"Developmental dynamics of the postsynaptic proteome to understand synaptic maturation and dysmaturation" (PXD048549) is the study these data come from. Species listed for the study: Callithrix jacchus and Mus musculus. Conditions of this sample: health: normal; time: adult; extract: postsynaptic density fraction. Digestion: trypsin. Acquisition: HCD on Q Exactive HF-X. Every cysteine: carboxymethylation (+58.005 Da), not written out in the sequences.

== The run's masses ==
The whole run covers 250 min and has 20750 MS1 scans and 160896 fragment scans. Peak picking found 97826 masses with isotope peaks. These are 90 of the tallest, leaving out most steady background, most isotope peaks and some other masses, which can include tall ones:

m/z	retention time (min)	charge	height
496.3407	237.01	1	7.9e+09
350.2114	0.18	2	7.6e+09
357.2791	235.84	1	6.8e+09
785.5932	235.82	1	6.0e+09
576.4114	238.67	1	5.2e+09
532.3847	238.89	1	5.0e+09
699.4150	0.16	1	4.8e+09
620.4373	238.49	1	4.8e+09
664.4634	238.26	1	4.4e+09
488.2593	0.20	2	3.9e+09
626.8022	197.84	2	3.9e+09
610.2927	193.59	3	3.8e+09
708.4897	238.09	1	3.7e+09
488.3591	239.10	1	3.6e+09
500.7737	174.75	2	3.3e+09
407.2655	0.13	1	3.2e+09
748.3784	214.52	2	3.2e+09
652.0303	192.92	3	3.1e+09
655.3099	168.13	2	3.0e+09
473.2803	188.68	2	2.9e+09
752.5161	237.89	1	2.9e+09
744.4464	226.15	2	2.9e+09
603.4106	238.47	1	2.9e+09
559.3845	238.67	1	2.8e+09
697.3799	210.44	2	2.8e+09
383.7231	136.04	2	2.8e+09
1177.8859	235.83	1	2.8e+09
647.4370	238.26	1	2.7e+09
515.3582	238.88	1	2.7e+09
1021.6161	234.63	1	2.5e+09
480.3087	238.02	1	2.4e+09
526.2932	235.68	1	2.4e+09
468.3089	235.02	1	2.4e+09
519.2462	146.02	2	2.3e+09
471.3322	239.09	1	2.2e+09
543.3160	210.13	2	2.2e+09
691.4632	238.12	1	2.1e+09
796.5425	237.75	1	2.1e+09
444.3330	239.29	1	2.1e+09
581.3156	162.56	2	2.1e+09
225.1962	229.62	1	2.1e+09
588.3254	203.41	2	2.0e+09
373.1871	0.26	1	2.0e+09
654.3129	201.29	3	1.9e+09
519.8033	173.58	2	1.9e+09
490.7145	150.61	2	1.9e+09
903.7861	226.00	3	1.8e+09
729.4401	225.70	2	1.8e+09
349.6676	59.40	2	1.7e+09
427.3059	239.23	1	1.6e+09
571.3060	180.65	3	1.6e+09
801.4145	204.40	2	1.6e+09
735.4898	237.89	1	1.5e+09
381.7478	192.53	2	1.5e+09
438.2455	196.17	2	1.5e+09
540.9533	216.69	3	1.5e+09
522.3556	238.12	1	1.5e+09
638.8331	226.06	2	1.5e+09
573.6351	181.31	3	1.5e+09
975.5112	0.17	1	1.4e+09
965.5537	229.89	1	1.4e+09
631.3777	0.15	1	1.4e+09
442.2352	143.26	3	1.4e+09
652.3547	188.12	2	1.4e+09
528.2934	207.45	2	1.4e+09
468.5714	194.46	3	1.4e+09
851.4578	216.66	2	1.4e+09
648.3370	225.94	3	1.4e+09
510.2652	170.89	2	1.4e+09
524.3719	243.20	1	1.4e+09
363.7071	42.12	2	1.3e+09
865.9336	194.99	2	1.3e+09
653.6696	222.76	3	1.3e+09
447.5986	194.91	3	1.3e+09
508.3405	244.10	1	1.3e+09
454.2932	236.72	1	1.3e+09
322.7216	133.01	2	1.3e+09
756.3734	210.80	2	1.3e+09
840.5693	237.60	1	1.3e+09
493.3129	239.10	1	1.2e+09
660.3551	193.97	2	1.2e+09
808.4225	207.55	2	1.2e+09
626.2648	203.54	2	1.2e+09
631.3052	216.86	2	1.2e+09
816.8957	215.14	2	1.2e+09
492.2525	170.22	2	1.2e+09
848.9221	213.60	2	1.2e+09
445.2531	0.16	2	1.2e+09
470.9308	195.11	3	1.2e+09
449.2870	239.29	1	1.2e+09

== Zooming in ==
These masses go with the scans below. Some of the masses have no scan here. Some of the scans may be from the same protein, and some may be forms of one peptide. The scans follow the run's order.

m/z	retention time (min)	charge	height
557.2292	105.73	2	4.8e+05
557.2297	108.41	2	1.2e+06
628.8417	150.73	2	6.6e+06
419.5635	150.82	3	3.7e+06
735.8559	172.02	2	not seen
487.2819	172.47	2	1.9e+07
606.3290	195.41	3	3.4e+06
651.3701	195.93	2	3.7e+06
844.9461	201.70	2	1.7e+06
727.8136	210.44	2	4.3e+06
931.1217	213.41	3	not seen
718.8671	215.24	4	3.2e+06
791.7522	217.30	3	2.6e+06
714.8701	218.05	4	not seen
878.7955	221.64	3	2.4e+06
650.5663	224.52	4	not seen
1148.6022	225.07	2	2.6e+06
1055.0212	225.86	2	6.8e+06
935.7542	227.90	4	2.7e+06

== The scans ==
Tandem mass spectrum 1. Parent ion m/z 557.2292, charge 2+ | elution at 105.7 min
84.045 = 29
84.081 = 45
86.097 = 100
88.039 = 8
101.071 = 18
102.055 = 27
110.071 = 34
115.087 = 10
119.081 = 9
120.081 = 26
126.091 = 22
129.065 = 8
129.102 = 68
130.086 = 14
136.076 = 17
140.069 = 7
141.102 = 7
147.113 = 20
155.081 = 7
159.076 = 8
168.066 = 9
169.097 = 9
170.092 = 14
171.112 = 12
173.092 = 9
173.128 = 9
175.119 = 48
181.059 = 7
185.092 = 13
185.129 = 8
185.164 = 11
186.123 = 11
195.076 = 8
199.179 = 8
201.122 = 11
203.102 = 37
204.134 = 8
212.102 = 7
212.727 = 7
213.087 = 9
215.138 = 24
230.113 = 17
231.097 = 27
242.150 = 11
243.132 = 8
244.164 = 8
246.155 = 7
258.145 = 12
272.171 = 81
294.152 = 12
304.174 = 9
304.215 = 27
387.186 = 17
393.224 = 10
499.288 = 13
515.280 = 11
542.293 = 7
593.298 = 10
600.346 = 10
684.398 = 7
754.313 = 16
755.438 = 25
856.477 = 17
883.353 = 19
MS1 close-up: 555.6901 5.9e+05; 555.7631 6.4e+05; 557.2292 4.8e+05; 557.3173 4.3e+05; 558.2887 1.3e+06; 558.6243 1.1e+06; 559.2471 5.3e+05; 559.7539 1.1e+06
Possible identities:
1. TEECAEAFR, 99%
Protein: L-fucose kinase (FCSK, F7FU98)
Interpreted peaks: y1 (175.12); a2 (203.10); immonium E-H2O (84.05); b2 (231.10); immonium E (102.06); immonium F (120.08); y7 (883.35); y6 (754.31); y3 (393.22); y5 (593.30); y2-H2O (304.17); b2-H2O (213.09)

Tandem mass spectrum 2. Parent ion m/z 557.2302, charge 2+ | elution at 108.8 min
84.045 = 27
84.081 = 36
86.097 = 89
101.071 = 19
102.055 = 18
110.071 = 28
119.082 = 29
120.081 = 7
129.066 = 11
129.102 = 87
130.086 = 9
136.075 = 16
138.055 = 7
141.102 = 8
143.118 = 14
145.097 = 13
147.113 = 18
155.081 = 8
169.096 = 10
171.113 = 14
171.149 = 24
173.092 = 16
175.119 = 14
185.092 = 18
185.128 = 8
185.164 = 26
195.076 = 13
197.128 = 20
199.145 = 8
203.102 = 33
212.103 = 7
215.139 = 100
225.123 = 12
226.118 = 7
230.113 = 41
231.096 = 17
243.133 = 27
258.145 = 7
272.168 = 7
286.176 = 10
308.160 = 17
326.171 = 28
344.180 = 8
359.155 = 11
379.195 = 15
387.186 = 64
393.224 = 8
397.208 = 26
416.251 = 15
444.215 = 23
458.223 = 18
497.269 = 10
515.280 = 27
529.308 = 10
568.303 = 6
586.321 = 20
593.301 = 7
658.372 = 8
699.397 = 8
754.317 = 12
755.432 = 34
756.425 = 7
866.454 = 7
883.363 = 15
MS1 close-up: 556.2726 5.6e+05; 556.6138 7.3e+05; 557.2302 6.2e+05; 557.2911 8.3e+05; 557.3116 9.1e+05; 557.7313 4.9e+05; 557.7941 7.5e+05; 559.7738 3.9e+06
The same precursor as scan 1, but 3 min later. Recurring here: that scan's b2, y1, y3, y5, y6 and y7.
Possible identities:
1. TEECAEAFR, 80%
2. none of these, 20%
Protein: L-fucose kinase (FCSK, F7FU98), if the peptide is right
Interpreted peaks: a2 (203.10); immonium E-H2O (84.05); immonium E (102.06); b2 (231.10); y7 (883.36); y1 (175.12); y6 (754.32); y3 (393.22); immonium F (120.08); y5 (593.30)

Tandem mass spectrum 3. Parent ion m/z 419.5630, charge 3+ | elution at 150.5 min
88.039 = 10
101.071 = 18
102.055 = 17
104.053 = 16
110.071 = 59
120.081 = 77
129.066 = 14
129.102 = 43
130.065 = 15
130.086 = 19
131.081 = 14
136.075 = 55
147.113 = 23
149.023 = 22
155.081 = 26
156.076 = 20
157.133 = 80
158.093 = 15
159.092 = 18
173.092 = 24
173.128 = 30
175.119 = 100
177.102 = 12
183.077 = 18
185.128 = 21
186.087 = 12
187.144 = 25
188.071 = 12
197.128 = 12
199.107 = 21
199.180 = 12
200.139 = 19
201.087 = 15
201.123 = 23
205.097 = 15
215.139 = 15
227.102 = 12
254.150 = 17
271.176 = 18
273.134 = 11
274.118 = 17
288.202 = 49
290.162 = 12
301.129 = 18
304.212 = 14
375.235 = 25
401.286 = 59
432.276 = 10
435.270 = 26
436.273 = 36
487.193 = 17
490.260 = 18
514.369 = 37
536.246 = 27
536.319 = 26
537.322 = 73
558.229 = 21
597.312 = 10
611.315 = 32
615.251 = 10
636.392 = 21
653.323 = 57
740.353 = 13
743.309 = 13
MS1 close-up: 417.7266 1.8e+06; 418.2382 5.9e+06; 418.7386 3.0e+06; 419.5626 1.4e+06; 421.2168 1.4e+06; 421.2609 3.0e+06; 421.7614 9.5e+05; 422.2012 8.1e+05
Possible identities:
1. HYEGAGQILIR, 99%
Protein: L-fucose kinase (FCSK, F7FU98)
Interpreted peaks: y1 (175.12); y3 (401.29); immonium H (110.07); immonium Y (136.08); y2 (288.20); y4 (514.37); b5 (558.23); b2 (301.13); immonium Q (101.07); y2-NH3 (271.18); b4 (487.19); immonium E (102.06); y1-NH3 (158.09); b7 (743.31); GAG internal (186.09); a2 (273.13); b6 (615.25)

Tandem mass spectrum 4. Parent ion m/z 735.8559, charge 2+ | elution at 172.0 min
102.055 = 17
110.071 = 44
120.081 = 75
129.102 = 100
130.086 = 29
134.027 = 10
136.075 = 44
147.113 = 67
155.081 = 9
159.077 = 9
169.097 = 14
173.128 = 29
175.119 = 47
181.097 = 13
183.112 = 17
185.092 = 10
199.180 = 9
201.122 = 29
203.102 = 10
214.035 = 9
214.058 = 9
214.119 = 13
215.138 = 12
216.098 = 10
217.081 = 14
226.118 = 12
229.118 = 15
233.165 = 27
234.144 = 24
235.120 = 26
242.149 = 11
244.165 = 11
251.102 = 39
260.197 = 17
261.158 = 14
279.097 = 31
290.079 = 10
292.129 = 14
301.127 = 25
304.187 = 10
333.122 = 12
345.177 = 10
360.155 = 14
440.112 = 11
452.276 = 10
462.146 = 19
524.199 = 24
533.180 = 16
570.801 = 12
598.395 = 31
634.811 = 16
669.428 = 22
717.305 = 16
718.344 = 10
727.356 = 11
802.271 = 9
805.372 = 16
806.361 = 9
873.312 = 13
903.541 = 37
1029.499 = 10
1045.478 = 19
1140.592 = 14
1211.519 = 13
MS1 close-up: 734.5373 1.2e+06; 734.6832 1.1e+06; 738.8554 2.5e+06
Possible identities:
1. DYCQPHAPGALLK, 99%
Protein: L-fucose kinase (FCSK, F7FU98)
Interpreted peaks: y1-H2O (129.10); y1 (147.11); immonium H (110.07); immonium Y (136.08); a2 (251.10); y9 (903.54); y6 (598.40); b2 (279.10); y1-NH3 (130.09); y7 (669.43); y2 (260.20); b11 (1211.52); b7 (873.31); APG internal (226.12); b3 (440.11); GAL internal (242.15); y9++ (452.28)

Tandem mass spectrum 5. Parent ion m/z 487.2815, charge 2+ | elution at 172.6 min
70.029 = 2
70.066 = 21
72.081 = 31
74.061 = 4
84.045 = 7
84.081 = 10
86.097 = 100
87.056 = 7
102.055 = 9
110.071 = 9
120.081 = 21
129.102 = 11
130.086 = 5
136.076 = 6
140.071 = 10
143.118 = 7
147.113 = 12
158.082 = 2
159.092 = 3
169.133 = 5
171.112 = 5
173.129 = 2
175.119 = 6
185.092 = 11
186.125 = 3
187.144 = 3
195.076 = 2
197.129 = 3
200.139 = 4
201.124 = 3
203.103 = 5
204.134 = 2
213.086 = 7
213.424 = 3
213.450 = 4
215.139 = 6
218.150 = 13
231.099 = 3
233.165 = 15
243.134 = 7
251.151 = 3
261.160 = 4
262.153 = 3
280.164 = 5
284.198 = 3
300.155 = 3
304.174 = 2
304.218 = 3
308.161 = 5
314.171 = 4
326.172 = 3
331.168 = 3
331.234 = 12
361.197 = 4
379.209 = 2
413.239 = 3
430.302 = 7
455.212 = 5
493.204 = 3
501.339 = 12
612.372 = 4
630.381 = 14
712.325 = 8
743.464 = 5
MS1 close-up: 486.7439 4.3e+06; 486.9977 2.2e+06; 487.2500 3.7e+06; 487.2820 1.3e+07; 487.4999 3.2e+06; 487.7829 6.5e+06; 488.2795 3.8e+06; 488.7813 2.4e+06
Possible identities:
1. ETLEAVLAK, 99%
Protein: L-fucose kinase (FCSK, F7FU98)
Interpreted peaks: immonium L/I (86.10); immonium V (72.08); y6 (630.38); y2 (218.15); y5 (501.34); y3 (331.23); y1 (147.11); y1-H2O (129.10); immonium K-NH3 (84.08); a1 (102.06); LE internal (243.13); AV-CO internal (143.12); immonium E-H2O (84.05); y4 (430.30); b2-H2O (213.09); TL internal (215.14); y1-NH3 (130.09); AV internal (171.11); a2 (203.10); b4-H2O (455.21); y7 (743.46); LEA internal (314.17); immonium T (74.06); y6-H2O (612.37); y2-H2O (200.14); TL-CO internal (187.14); TL-H2O internal (197.13); b2 (231.10); b3-H2O (326.17); AVL internal (284.20); EAV internal (300.16); LEAV internal (413.24); y2-NH3 (201.12)

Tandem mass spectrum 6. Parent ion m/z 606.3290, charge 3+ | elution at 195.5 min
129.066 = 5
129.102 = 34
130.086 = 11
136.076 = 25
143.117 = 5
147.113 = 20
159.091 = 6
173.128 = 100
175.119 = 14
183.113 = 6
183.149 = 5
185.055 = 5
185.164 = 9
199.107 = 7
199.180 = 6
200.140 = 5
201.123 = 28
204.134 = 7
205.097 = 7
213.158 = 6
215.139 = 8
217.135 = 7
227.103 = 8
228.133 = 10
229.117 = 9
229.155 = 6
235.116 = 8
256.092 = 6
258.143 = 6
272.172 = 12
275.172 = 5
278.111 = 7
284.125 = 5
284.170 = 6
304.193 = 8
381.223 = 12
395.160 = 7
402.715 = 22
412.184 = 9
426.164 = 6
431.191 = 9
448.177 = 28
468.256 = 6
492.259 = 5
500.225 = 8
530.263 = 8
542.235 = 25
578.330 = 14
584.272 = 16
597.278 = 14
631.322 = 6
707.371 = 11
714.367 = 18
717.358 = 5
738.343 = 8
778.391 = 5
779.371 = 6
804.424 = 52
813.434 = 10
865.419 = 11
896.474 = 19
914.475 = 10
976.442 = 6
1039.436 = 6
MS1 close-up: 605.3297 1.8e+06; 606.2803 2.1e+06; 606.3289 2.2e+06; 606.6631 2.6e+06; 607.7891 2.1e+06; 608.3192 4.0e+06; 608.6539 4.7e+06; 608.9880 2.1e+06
Possible identities:
1. KVEVEEVTVPEGFVQK, 99%
Protein: L-fucose kinase (FCSK, F7FU98)
Interpreted peaks: y7 (804.42); y1-H2O (129.10); y7++ (402.72); y1 (147.11); b8-H2O (896.47); b6 (714.37); y5 (578.33); y1-NH3 (130.09); y6 (707.37); b8 (914.48); b7 (813.43); PEGF internal (431.19); PEGFV internal (530.26); y2-NH3 (258.14); PEG internal (284.13); y2 (275.17)

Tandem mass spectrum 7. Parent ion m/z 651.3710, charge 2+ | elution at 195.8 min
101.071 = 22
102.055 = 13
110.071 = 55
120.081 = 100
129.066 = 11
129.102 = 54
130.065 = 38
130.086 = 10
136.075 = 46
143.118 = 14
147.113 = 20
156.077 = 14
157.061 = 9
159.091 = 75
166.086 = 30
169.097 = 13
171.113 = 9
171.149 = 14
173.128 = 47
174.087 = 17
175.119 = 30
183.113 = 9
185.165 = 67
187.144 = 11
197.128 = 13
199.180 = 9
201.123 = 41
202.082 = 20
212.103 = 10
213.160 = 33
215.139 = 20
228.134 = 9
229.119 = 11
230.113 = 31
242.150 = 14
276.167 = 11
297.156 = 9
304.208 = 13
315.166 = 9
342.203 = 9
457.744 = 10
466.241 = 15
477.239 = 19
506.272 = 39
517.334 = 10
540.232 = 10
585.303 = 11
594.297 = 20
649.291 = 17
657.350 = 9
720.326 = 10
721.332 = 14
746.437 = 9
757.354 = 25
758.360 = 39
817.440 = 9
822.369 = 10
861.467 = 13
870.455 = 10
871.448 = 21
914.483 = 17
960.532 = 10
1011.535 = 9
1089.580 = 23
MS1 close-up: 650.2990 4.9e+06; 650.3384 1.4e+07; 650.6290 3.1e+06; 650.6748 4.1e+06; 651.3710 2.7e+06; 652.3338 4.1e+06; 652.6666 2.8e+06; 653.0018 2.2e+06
Possible identities:
1. LVEVDTQGLSLK, 95%
Protein: L-fucose kinase (FCSK, F7FU98)
Interpreted peaks: a2 (185.17); y1-H2O (129.10); b2 (213.16); y10 (1089.58); immonium Q (101.07); y1 (147.11); y8 (861.47); immonium E (102.06); y1-NH3 (130.09); y5 (517.33); y9 (960.53); b3 (342.20); y7 (746.44); b6 (657.35)

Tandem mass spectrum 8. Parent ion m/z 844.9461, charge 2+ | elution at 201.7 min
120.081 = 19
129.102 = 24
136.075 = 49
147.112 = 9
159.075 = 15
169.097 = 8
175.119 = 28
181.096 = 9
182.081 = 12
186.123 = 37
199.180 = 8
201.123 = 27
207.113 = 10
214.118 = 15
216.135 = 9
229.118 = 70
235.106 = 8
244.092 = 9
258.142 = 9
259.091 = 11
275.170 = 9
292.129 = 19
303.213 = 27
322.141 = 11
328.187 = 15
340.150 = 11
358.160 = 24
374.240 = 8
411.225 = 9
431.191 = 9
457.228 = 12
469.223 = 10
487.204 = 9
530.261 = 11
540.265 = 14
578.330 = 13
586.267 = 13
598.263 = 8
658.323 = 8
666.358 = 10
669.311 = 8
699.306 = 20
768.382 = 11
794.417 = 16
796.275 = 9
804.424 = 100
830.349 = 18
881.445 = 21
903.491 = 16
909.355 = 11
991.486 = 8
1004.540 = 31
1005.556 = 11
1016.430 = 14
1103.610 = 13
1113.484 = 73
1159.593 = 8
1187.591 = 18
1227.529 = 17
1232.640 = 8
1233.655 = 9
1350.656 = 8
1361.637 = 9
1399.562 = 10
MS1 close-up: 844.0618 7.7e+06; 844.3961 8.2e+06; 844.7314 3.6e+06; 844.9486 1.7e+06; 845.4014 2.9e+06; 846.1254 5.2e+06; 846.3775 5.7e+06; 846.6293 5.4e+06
Against scan 6, this peptide measures about 128.09 Da lighter. The peaks in common include that scan's y1, y2, y5 and y7. Shifted by that mass: that scan's b6 to 586.27 (b5 here).
Possible identities:
1. VEVEEVTVPEGFVQK, 90%
Protein: L-fucose kinase (FCSK, F7FU98)
Interpreted peaks: y7 (804.42); b2 (229.12); y9 (1004.54); a2 (201.12); y1-H2O (129.10); EVE internal (358.16); immonium F (120.08); y8 (903.49); b3 (328.19); y5 (578.33); y10 (1103.61); b5 (586.27); b4 (457.23); b7-H2O (768.38); EVE-H2O internal (340.15); PEGFV internal (530.26); EVEE internal (487.20); PEGF internal (431.19); y1 (147.11); y2-NH3 (258.14); y2 (275.17); y3 (374.24); y11 (1232.64)

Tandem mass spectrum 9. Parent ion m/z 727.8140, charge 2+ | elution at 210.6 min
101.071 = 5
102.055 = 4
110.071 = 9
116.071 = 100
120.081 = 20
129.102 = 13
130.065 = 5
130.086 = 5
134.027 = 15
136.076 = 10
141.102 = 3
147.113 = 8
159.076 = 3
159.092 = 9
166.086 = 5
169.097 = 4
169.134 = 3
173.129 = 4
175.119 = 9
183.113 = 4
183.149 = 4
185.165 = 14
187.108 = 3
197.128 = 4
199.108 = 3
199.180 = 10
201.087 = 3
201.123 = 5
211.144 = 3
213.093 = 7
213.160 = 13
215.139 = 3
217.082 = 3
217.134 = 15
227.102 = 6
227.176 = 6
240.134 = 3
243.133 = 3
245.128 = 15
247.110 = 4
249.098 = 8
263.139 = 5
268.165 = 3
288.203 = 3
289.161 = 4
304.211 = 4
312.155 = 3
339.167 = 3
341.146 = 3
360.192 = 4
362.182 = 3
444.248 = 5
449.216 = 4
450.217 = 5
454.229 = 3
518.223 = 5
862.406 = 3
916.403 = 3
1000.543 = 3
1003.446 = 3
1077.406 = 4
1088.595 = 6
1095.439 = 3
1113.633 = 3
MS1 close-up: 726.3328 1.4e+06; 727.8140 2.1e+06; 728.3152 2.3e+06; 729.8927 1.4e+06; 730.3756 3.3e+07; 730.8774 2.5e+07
Possible identities:
1. LLGTEASTCCPFP, 90%
Protein: L-fucose kinase (FCSK, F7FU98)
Interpreted peaks: y1 (116.07); immonium F (120.08); y2-H2O (245.13); a2 (199.18); b2 (227.18); y2 (263.14); y3 (360.19); immonium E (102.06); b9-H2O (916.40); b10 (1095.44)

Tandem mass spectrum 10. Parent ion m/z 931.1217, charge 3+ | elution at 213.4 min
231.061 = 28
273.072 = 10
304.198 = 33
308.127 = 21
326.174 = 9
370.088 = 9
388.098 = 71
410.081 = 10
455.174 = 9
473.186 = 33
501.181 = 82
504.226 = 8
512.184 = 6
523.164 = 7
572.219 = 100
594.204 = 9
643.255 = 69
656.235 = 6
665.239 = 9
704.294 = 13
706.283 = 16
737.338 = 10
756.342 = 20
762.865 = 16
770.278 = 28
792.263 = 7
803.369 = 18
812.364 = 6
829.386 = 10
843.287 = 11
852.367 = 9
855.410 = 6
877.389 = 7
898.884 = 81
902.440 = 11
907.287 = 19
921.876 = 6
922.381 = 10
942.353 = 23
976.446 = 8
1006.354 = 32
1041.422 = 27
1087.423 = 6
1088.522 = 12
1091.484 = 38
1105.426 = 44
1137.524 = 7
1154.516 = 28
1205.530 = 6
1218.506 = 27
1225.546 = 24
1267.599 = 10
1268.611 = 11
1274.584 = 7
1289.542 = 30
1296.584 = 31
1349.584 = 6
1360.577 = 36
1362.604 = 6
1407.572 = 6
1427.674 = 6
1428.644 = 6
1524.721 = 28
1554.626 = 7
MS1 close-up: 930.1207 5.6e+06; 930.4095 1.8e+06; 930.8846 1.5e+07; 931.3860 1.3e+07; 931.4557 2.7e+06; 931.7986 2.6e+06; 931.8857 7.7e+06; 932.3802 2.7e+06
Possible identities:
1. QHFVSTEPVELPGPGQWVVAECPAR, 90%
Protein: L-fucose kinase (FCSK, F7FU98)
Interpreted peaks: y14 (1524.72); y5-H2O++ (308.13); y7 (803.37); y14++ (762.87); y6 (704.29); y9 (1088.52); y8 (902.44); b7 (829.39); y4 (504.23); b10-NH3 (1137.52); y13 (1427.67); b7-NH3 (812.36)

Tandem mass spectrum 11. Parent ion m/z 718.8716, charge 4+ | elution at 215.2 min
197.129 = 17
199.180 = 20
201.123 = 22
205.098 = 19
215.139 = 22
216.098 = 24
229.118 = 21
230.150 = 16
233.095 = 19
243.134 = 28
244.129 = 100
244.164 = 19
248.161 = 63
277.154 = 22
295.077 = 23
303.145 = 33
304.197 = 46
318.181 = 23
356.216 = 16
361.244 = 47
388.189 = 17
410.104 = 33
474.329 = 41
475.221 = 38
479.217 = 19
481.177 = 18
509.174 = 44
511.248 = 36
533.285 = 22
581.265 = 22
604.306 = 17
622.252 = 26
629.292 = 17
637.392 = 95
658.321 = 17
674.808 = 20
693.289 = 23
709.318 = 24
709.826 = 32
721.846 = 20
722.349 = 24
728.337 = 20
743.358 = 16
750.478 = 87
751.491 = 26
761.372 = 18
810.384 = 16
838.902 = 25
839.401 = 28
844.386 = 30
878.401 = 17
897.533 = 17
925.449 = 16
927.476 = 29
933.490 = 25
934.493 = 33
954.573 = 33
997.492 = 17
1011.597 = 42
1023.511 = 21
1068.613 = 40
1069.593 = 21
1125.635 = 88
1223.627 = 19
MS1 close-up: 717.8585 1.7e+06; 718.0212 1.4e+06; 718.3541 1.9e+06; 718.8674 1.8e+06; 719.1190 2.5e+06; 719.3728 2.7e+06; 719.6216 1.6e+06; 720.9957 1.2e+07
Possible identities:
1. M[+15.9949]M[+15.9949]DVLAPHVHGQSLAGAGGGGFLYLLTK, 90%
Protein: L-fucose kinase (FCSK, F7FU98)
Interpreted peaks: y5 (637.39); y11 (1125.64); y6 (750.48); y2 (248.16); y3 (361.24); b4 (509.17); y9 (1011.60); y4 (474.33); y10 (1068.61); M[+15.9949]DVL internal (475.22); y8 (954.57); b3 (410.10); b13-NH3++ (709.83); b16++ M+1 (839.40); b5 (622.25); b16++ (838.90); b13-H2O++ (709.32); QS internal (216.10); b2 (295.08); b6 (693.29); GFL internal (318.18); SL internal (201.12); LY internal (277.15); LT internal (215.14); b12++ (674.81); GF internal (205.10); b13+++ (479.22); a4 (481.18); b6-CH4SO (629.29); LT-H2O internal (197.13); y7 (897.53); b15++ (810.38); y2-H2O (230.15)

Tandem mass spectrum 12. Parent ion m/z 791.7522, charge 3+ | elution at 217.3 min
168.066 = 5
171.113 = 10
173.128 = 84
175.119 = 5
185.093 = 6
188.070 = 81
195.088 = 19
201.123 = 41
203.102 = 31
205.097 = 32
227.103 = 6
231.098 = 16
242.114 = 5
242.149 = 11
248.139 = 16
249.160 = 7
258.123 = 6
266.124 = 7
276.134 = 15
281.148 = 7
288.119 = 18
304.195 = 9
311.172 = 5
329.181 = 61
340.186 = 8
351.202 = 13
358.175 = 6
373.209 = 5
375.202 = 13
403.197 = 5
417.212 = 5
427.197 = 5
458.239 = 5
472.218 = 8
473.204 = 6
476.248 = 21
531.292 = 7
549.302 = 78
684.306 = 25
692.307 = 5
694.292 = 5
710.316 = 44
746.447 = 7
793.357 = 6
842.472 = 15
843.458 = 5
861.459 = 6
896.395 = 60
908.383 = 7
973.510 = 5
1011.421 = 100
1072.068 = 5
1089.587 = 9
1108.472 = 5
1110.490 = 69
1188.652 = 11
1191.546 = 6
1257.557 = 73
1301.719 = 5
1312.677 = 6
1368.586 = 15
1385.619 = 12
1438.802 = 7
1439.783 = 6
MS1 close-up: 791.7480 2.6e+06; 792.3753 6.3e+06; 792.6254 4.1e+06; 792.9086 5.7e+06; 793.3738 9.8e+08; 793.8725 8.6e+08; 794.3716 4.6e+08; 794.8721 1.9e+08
Against scan 7, the neutral mass is about 1071.51 Da heavier. Shared peaks include scan 7's y7, y8 and y10.
Possible identities:
1. TEGLGNYSIHLVEVDTQGLSLK, 90%
Protein: L-fucose kinase (FCSK, F7FU98)
Interpreted peaks: a2 (203.10); b3 (288.12); b2 (231.10); y11 (1188.65); y10 (1089.59); y7 (746.45); y13 (1438.80); y8 (861.46); y12 (1301.72); y20++ (1072.07); y8-H2O (843.46)

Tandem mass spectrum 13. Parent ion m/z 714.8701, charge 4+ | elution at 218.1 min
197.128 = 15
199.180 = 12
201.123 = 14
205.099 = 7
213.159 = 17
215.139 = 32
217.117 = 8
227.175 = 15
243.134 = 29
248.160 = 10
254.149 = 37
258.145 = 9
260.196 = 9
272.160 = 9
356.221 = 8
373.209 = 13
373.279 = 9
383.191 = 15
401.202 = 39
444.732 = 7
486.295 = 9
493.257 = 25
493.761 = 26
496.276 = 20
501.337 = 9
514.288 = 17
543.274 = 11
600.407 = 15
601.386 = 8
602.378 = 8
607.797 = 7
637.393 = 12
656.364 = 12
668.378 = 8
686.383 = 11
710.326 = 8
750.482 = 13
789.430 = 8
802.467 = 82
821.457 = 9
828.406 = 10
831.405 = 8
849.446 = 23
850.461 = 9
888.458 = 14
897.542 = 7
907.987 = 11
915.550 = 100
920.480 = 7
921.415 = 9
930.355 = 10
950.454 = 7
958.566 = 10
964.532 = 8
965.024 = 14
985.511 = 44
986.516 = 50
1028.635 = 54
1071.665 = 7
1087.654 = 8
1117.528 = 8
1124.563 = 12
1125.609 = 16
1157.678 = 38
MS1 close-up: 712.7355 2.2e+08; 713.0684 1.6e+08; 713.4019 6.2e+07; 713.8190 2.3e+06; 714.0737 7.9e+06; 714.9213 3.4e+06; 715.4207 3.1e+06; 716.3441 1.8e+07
Against scan 11, the neutral mass is about 16.01 Da lighter. Recurring here: that scan's y2, y5, y6 and y7.
Possible identities:
1. MM[+15.9949]DVLAPHVHGQSLAGAGGGGFLYLLTK, 70%
2. M[+15.9949]MDVLAPHVHGQSLAGAGGGGFLYLLTK, 20%
The fragments leave the site open.
Protein: L-fucose kinase (FCSK, F7FU98)
Interpreted peaks (first sequence): y11 (1125.61); b10+++ (383.19); y20-NH3++ (965.02); y6 (750.48); y5 (637.39); y2 (248.16); b13++ (710.33); y20-H2O++ (964.53); y7 (897.54)

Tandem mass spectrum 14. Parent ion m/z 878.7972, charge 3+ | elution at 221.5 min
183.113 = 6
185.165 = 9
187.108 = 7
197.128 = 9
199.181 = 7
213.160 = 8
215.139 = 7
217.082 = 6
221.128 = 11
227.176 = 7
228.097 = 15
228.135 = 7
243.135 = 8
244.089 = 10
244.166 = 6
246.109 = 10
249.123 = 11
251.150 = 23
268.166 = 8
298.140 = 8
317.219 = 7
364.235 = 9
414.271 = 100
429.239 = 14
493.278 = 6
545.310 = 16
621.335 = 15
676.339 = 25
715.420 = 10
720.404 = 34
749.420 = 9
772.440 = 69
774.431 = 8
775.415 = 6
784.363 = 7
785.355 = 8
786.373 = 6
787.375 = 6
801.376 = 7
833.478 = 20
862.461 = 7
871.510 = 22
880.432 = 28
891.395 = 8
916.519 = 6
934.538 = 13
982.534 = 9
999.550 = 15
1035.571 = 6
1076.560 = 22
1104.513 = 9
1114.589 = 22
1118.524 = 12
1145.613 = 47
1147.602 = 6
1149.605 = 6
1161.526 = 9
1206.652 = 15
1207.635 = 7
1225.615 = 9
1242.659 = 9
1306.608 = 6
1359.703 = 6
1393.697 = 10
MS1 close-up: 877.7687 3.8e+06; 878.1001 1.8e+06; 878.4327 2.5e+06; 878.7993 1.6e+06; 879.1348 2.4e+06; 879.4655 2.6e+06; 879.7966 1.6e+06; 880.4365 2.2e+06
Possible identities:
1. LHLEQVLTTGGGWQDQVGGLMPGIK, 99%
Protein: L-fucose kinase (FCSK, F7FU98)
Interpreted peaks: y4 (414.27); y8 (772.44); b6 (720.40); b2 (251.15); y11 (1114.59); y9 (871.51); b7 (833.48); y5 (545.31); b12 (1206.65); y10 (999.55); b5 (621.34); b8 (934.54); y7 (715.42); y12-NH3 (1225.62); LT-H2O internal (197.13); y10-NH3 (982.53); y12 (1242.66); VL-CO internal (185.17); b3 (364.24); LE internal (243.14); PGI internal (268.17); VL internal (213.16); y3 (317.22); QV internal (228.14); LT internal (215.14); b4 (493.28); b9 (1035.57); b8-H2O (916.52)

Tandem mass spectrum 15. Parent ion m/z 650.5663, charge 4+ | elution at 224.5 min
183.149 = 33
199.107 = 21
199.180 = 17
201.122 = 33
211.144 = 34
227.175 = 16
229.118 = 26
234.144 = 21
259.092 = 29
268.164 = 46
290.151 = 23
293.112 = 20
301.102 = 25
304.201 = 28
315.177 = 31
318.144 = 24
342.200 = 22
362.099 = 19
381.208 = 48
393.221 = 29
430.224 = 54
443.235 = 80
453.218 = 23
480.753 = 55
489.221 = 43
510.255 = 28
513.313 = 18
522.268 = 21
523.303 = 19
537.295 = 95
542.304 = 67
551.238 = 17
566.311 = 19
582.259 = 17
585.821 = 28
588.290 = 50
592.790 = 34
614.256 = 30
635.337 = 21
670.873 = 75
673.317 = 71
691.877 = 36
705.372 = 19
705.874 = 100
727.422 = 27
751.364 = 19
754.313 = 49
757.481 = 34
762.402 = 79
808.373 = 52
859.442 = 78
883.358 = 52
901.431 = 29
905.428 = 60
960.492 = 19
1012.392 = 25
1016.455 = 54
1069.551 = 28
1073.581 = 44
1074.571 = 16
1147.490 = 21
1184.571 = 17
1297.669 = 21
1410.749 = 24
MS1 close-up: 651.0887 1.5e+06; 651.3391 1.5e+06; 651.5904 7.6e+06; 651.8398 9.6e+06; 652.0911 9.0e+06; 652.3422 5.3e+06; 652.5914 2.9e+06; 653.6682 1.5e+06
Compared with scan 1, the neutral mass is about 1485.79 Da heavier. Recurring here: scan 1's y3, y6 and y7.
Possible identities:
1. LPAVVENAHSLVQQTEECAEAFR, 90%
Protein: L-fucose kinase (FCSK, F7FU98)
Interpreted peaks: b13-H2O++ (670.87); y7 (883.36); y6 (754.31); b2 (211.14); a2 (183.15); y3 (393.22); y8 (1012.39); y4 (522.27); b11++ (566.31)

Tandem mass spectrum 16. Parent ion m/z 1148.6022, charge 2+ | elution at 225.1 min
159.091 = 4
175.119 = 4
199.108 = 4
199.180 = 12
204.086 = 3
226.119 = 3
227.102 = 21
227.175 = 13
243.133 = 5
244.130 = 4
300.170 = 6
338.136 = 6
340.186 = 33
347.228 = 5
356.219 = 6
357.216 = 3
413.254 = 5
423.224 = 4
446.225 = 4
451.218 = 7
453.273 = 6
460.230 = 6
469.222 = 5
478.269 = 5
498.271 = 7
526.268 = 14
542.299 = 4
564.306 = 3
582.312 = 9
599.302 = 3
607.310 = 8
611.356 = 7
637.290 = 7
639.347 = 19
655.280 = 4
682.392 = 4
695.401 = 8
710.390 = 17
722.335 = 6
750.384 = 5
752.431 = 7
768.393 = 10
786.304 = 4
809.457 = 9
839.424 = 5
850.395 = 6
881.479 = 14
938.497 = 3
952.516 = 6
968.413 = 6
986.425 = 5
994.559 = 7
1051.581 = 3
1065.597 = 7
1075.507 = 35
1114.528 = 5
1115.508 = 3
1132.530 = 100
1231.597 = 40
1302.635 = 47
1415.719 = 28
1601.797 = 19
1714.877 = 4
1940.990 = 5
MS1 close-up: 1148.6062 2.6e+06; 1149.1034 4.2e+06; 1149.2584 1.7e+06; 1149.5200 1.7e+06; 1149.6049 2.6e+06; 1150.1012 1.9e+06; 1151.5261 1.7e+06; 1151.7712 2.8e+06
Possible identities:
1. ILEPELWLAVGPQQDEMTVK, 99%
Protein: L-fucose kinase (FCSK, F7FU98)
Interpreted peaks: y10 (1132.53); y12 (1302.64); y11 (1231.60); y9 (1075.51); LEP internal (340.19); y13 (1415.72); EP internal (227.10); y14 (1601.80); PELWL internal (639.35); PELWLA internal (710.39); b7 (881.48); PELW internal (526.27); b2 (227.18); a2 (199.18); b5 (582.31); y5 (607.31); b6 (695.40); b8 (994.56); b9 (1065.60); b4 (453.27); b3 (356.22); y6 (722.34); LW internal (300.17); y7 (850.40); y4 (478.27); LE internal (243.13); LWL internal (413.25); y10-H2O (1114.53); y17 (1940.99); y3 (347.23); EP-CO internal (199.11); immonium W (159.09); y15 (1714.88); ELWL internal (542.30); b5-H2O (564.31); PQ internal (226.12); y10-NH3 (1115.51)

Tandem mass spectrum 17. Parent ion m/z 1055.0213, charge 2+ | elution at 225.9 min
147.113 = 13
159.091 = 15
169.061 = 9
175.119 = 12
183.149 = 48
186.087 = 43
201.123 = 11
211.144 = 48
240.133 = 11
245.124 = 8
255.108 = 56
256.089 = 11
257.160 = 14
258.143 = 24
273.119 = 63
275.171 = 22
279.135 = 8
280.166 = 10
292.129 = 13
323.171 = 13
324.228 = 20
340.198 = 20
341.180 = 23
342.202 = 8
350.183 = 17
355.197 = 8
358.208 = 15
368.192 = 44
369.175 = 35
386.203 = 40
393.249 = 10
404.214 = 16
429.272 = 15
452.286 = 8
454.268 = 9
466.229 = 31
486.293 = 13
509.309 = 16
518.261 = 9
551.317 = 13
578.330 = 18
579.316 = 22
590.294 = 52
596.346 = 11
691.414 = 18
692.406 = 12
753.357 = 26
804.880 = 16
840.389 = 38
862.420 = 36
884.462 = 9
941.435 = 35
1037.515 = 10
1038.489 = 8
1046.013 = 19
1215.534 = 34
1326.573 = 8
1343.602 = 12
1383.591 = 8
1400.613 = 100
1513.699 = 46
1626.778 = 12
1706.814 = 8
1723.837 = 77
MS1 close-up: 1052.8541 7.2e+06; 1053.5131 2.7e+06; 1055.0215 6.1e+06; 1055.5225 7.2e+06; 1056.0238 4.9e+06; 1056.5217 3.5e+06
Possible identities:
1. QGSLPLLGQCLTSYWEQK, 99%
Protein: L-fucose kinase (FCSK, F7FU98)
Interpreted peaks: y11 (1400.61); y14 (1723.84); b3 (273.12); b3-H2O (255.11); y4 (590.29); LP-CO internal (183.15); LP internal (211.14); y12 (1513.70); b4-H2O (368.19); b2 (186.09); b4 (386.20); y6 (840.39); y14++ (862.42); y7 (941.44); b4-NH3 (369.18); y9 (1215.53); b5-NH3 (466.23); y5 (753.36); y2-NH3 (258.14); y2 (275.17); b6-NH3 (579.32); LPL internal (324.23); precursor-H2O++ (1046.01); b7-H2O (691.41); b6-H2O (578.33); y3 (404.21); PLLGQ internal (509.31); immonium W (159.09); a4 (358.21); y2-H2O (257.16); y1 (147.11); y10 (1343.60); y13 (1626.78); SL internal (201.12); b6 (596.35); b10-H2O (1037.52); b2-NH3 (169.06); GSLP internal (355.20); y10-NH3 (1326.57); b10-NH3 (1038.49); y14-NH3 (1706.81); a3 (245.12); y11-NH3 (1383.59)

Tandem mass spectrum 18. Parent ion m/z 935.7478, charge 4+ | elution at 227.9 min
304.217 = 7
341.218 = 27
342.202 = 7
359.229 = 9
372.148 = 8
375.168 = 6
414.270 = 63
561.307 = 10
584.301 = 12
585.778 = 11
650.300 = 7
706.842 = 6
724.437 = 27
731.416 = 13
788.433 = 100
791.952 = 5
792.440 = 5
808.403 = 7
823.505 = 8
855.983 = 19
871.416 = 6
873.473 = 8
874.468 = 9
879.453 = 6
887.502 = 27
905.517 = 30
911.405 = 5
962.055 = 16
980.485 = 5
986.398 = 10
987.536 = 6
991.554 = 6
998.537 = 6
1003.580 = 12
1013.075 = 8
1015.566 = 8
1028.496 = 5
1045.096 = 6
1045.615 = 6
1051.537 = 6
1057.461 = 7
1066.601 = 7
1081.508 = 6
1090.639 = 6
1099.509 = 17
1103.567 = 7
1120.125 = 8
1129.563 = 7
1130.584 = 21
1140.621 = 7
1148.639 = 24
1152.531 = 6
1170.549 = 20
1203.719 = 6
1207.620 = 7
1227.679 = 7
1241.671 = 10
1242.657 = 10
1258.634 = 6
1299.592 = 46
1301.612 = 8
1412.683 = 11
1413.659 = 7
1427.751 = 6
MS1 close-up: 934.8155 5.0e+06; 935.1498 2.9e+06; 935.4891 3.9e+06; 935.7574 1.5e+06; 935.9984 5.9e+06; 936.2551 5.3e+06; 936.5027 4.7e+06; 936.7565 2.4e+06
Possible identities:
1. VVGTEALIHAVLHLEQVLTTGGGWQDQVGGLM[+15.9949]PGIK, 99%
Protein: L-fucose kinase (FCSK, F7FU98)
Interpreted peaks: y8 (788.43); y4 (414.27); b17++ (905.52); y9 (887.50); y8-CH4SO (724.44); QVL internal (341.22); b23++ (1148.64); y11 (1130.58); b16++ (855.98); b18++ (962.06); y7 (731.42); b19-H2O++ (1003.58); y5 (561.31); b24++ (1241.67); y9-CH4SO (823.51); b22++ (1120.13); y10 (1015.57); y16++ (808.40); y10-NH3 (998.54); y12 (1258.63); GGLM[+15.9949] internal (375.17); b10 (991.55); b11 (1090.64); b12 (1203.72); b15++ (791.95)

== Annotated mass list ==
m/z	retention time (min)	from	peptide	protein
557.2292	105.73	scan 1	TEECAEAFR	FCSK
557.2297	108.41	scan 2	TEECAEAFR (uncertain)	FCSK, if the peptide is right
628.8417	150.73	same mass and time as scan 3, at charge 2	HYEGAGQILIR	FCSK
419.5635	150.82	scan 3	HYEGAGQILIR	FCSK
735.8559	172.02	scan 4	DYCQPHAPGALLK	FCSK
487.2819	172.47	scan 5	ETLEAVLAK	FCSK
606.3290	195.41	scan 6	KVEVEEVTVPEGFVQK	FCSK
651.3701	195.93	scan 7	LVEVDTQGLSLK	FCSK
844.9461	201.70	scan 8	VEVEEVTVPEGFVQK	FCSK
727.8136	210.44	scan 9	LLGTEASTCCPFP	FCSK
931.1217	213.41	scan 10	QHFVSTEPVELPGPGQWVVAECPAR	FCSK
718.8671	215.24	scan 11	M[+15.9949]M[+15.9949]DVLAPHVHGQSLAGAGGGGFLYLLTK	FCSK
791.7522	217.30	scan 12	TEGLGNYSIHLVEVDTQGLSLK	FCSK
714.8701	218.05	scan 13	MM[+15.9949]DVLAPHVHGQSLAGAGGGGFLYLLTK (site uncertain)	FCSK
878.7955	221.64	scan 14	LHLEQVLTTGGGWQDQVGGLMPGIK	FCSK
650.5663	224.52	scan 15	LPAVVENAHSLVQQTEECAEAFR	FCSK
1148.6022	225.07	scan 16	ILEPELWLAVGPQQDEMTVK	FCSK
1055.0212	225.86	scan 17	QGSLPLLGQCLTSYWEQK	FCSK
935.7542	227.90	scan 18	VVGTEALIHAVLHLEQVLTTGGGWQDQVGGLM[+15.9949]PGIK	FCSK

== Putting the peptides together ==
- Scans 1, 3, 4, 5, 6, 7, 8, 9, 10, 11, 12, 13, 14, 15, 16, 17 and 18: 16 peptides of L-fucose kinase (FCSK, F7FU98). These scans cover residues 673-683, 690-714, 755-774, 785-797, 861-896, 907-922, 953-993, 1008-1035 and 1041-1084 of its 1084 residues. Scan 2 may belong here too.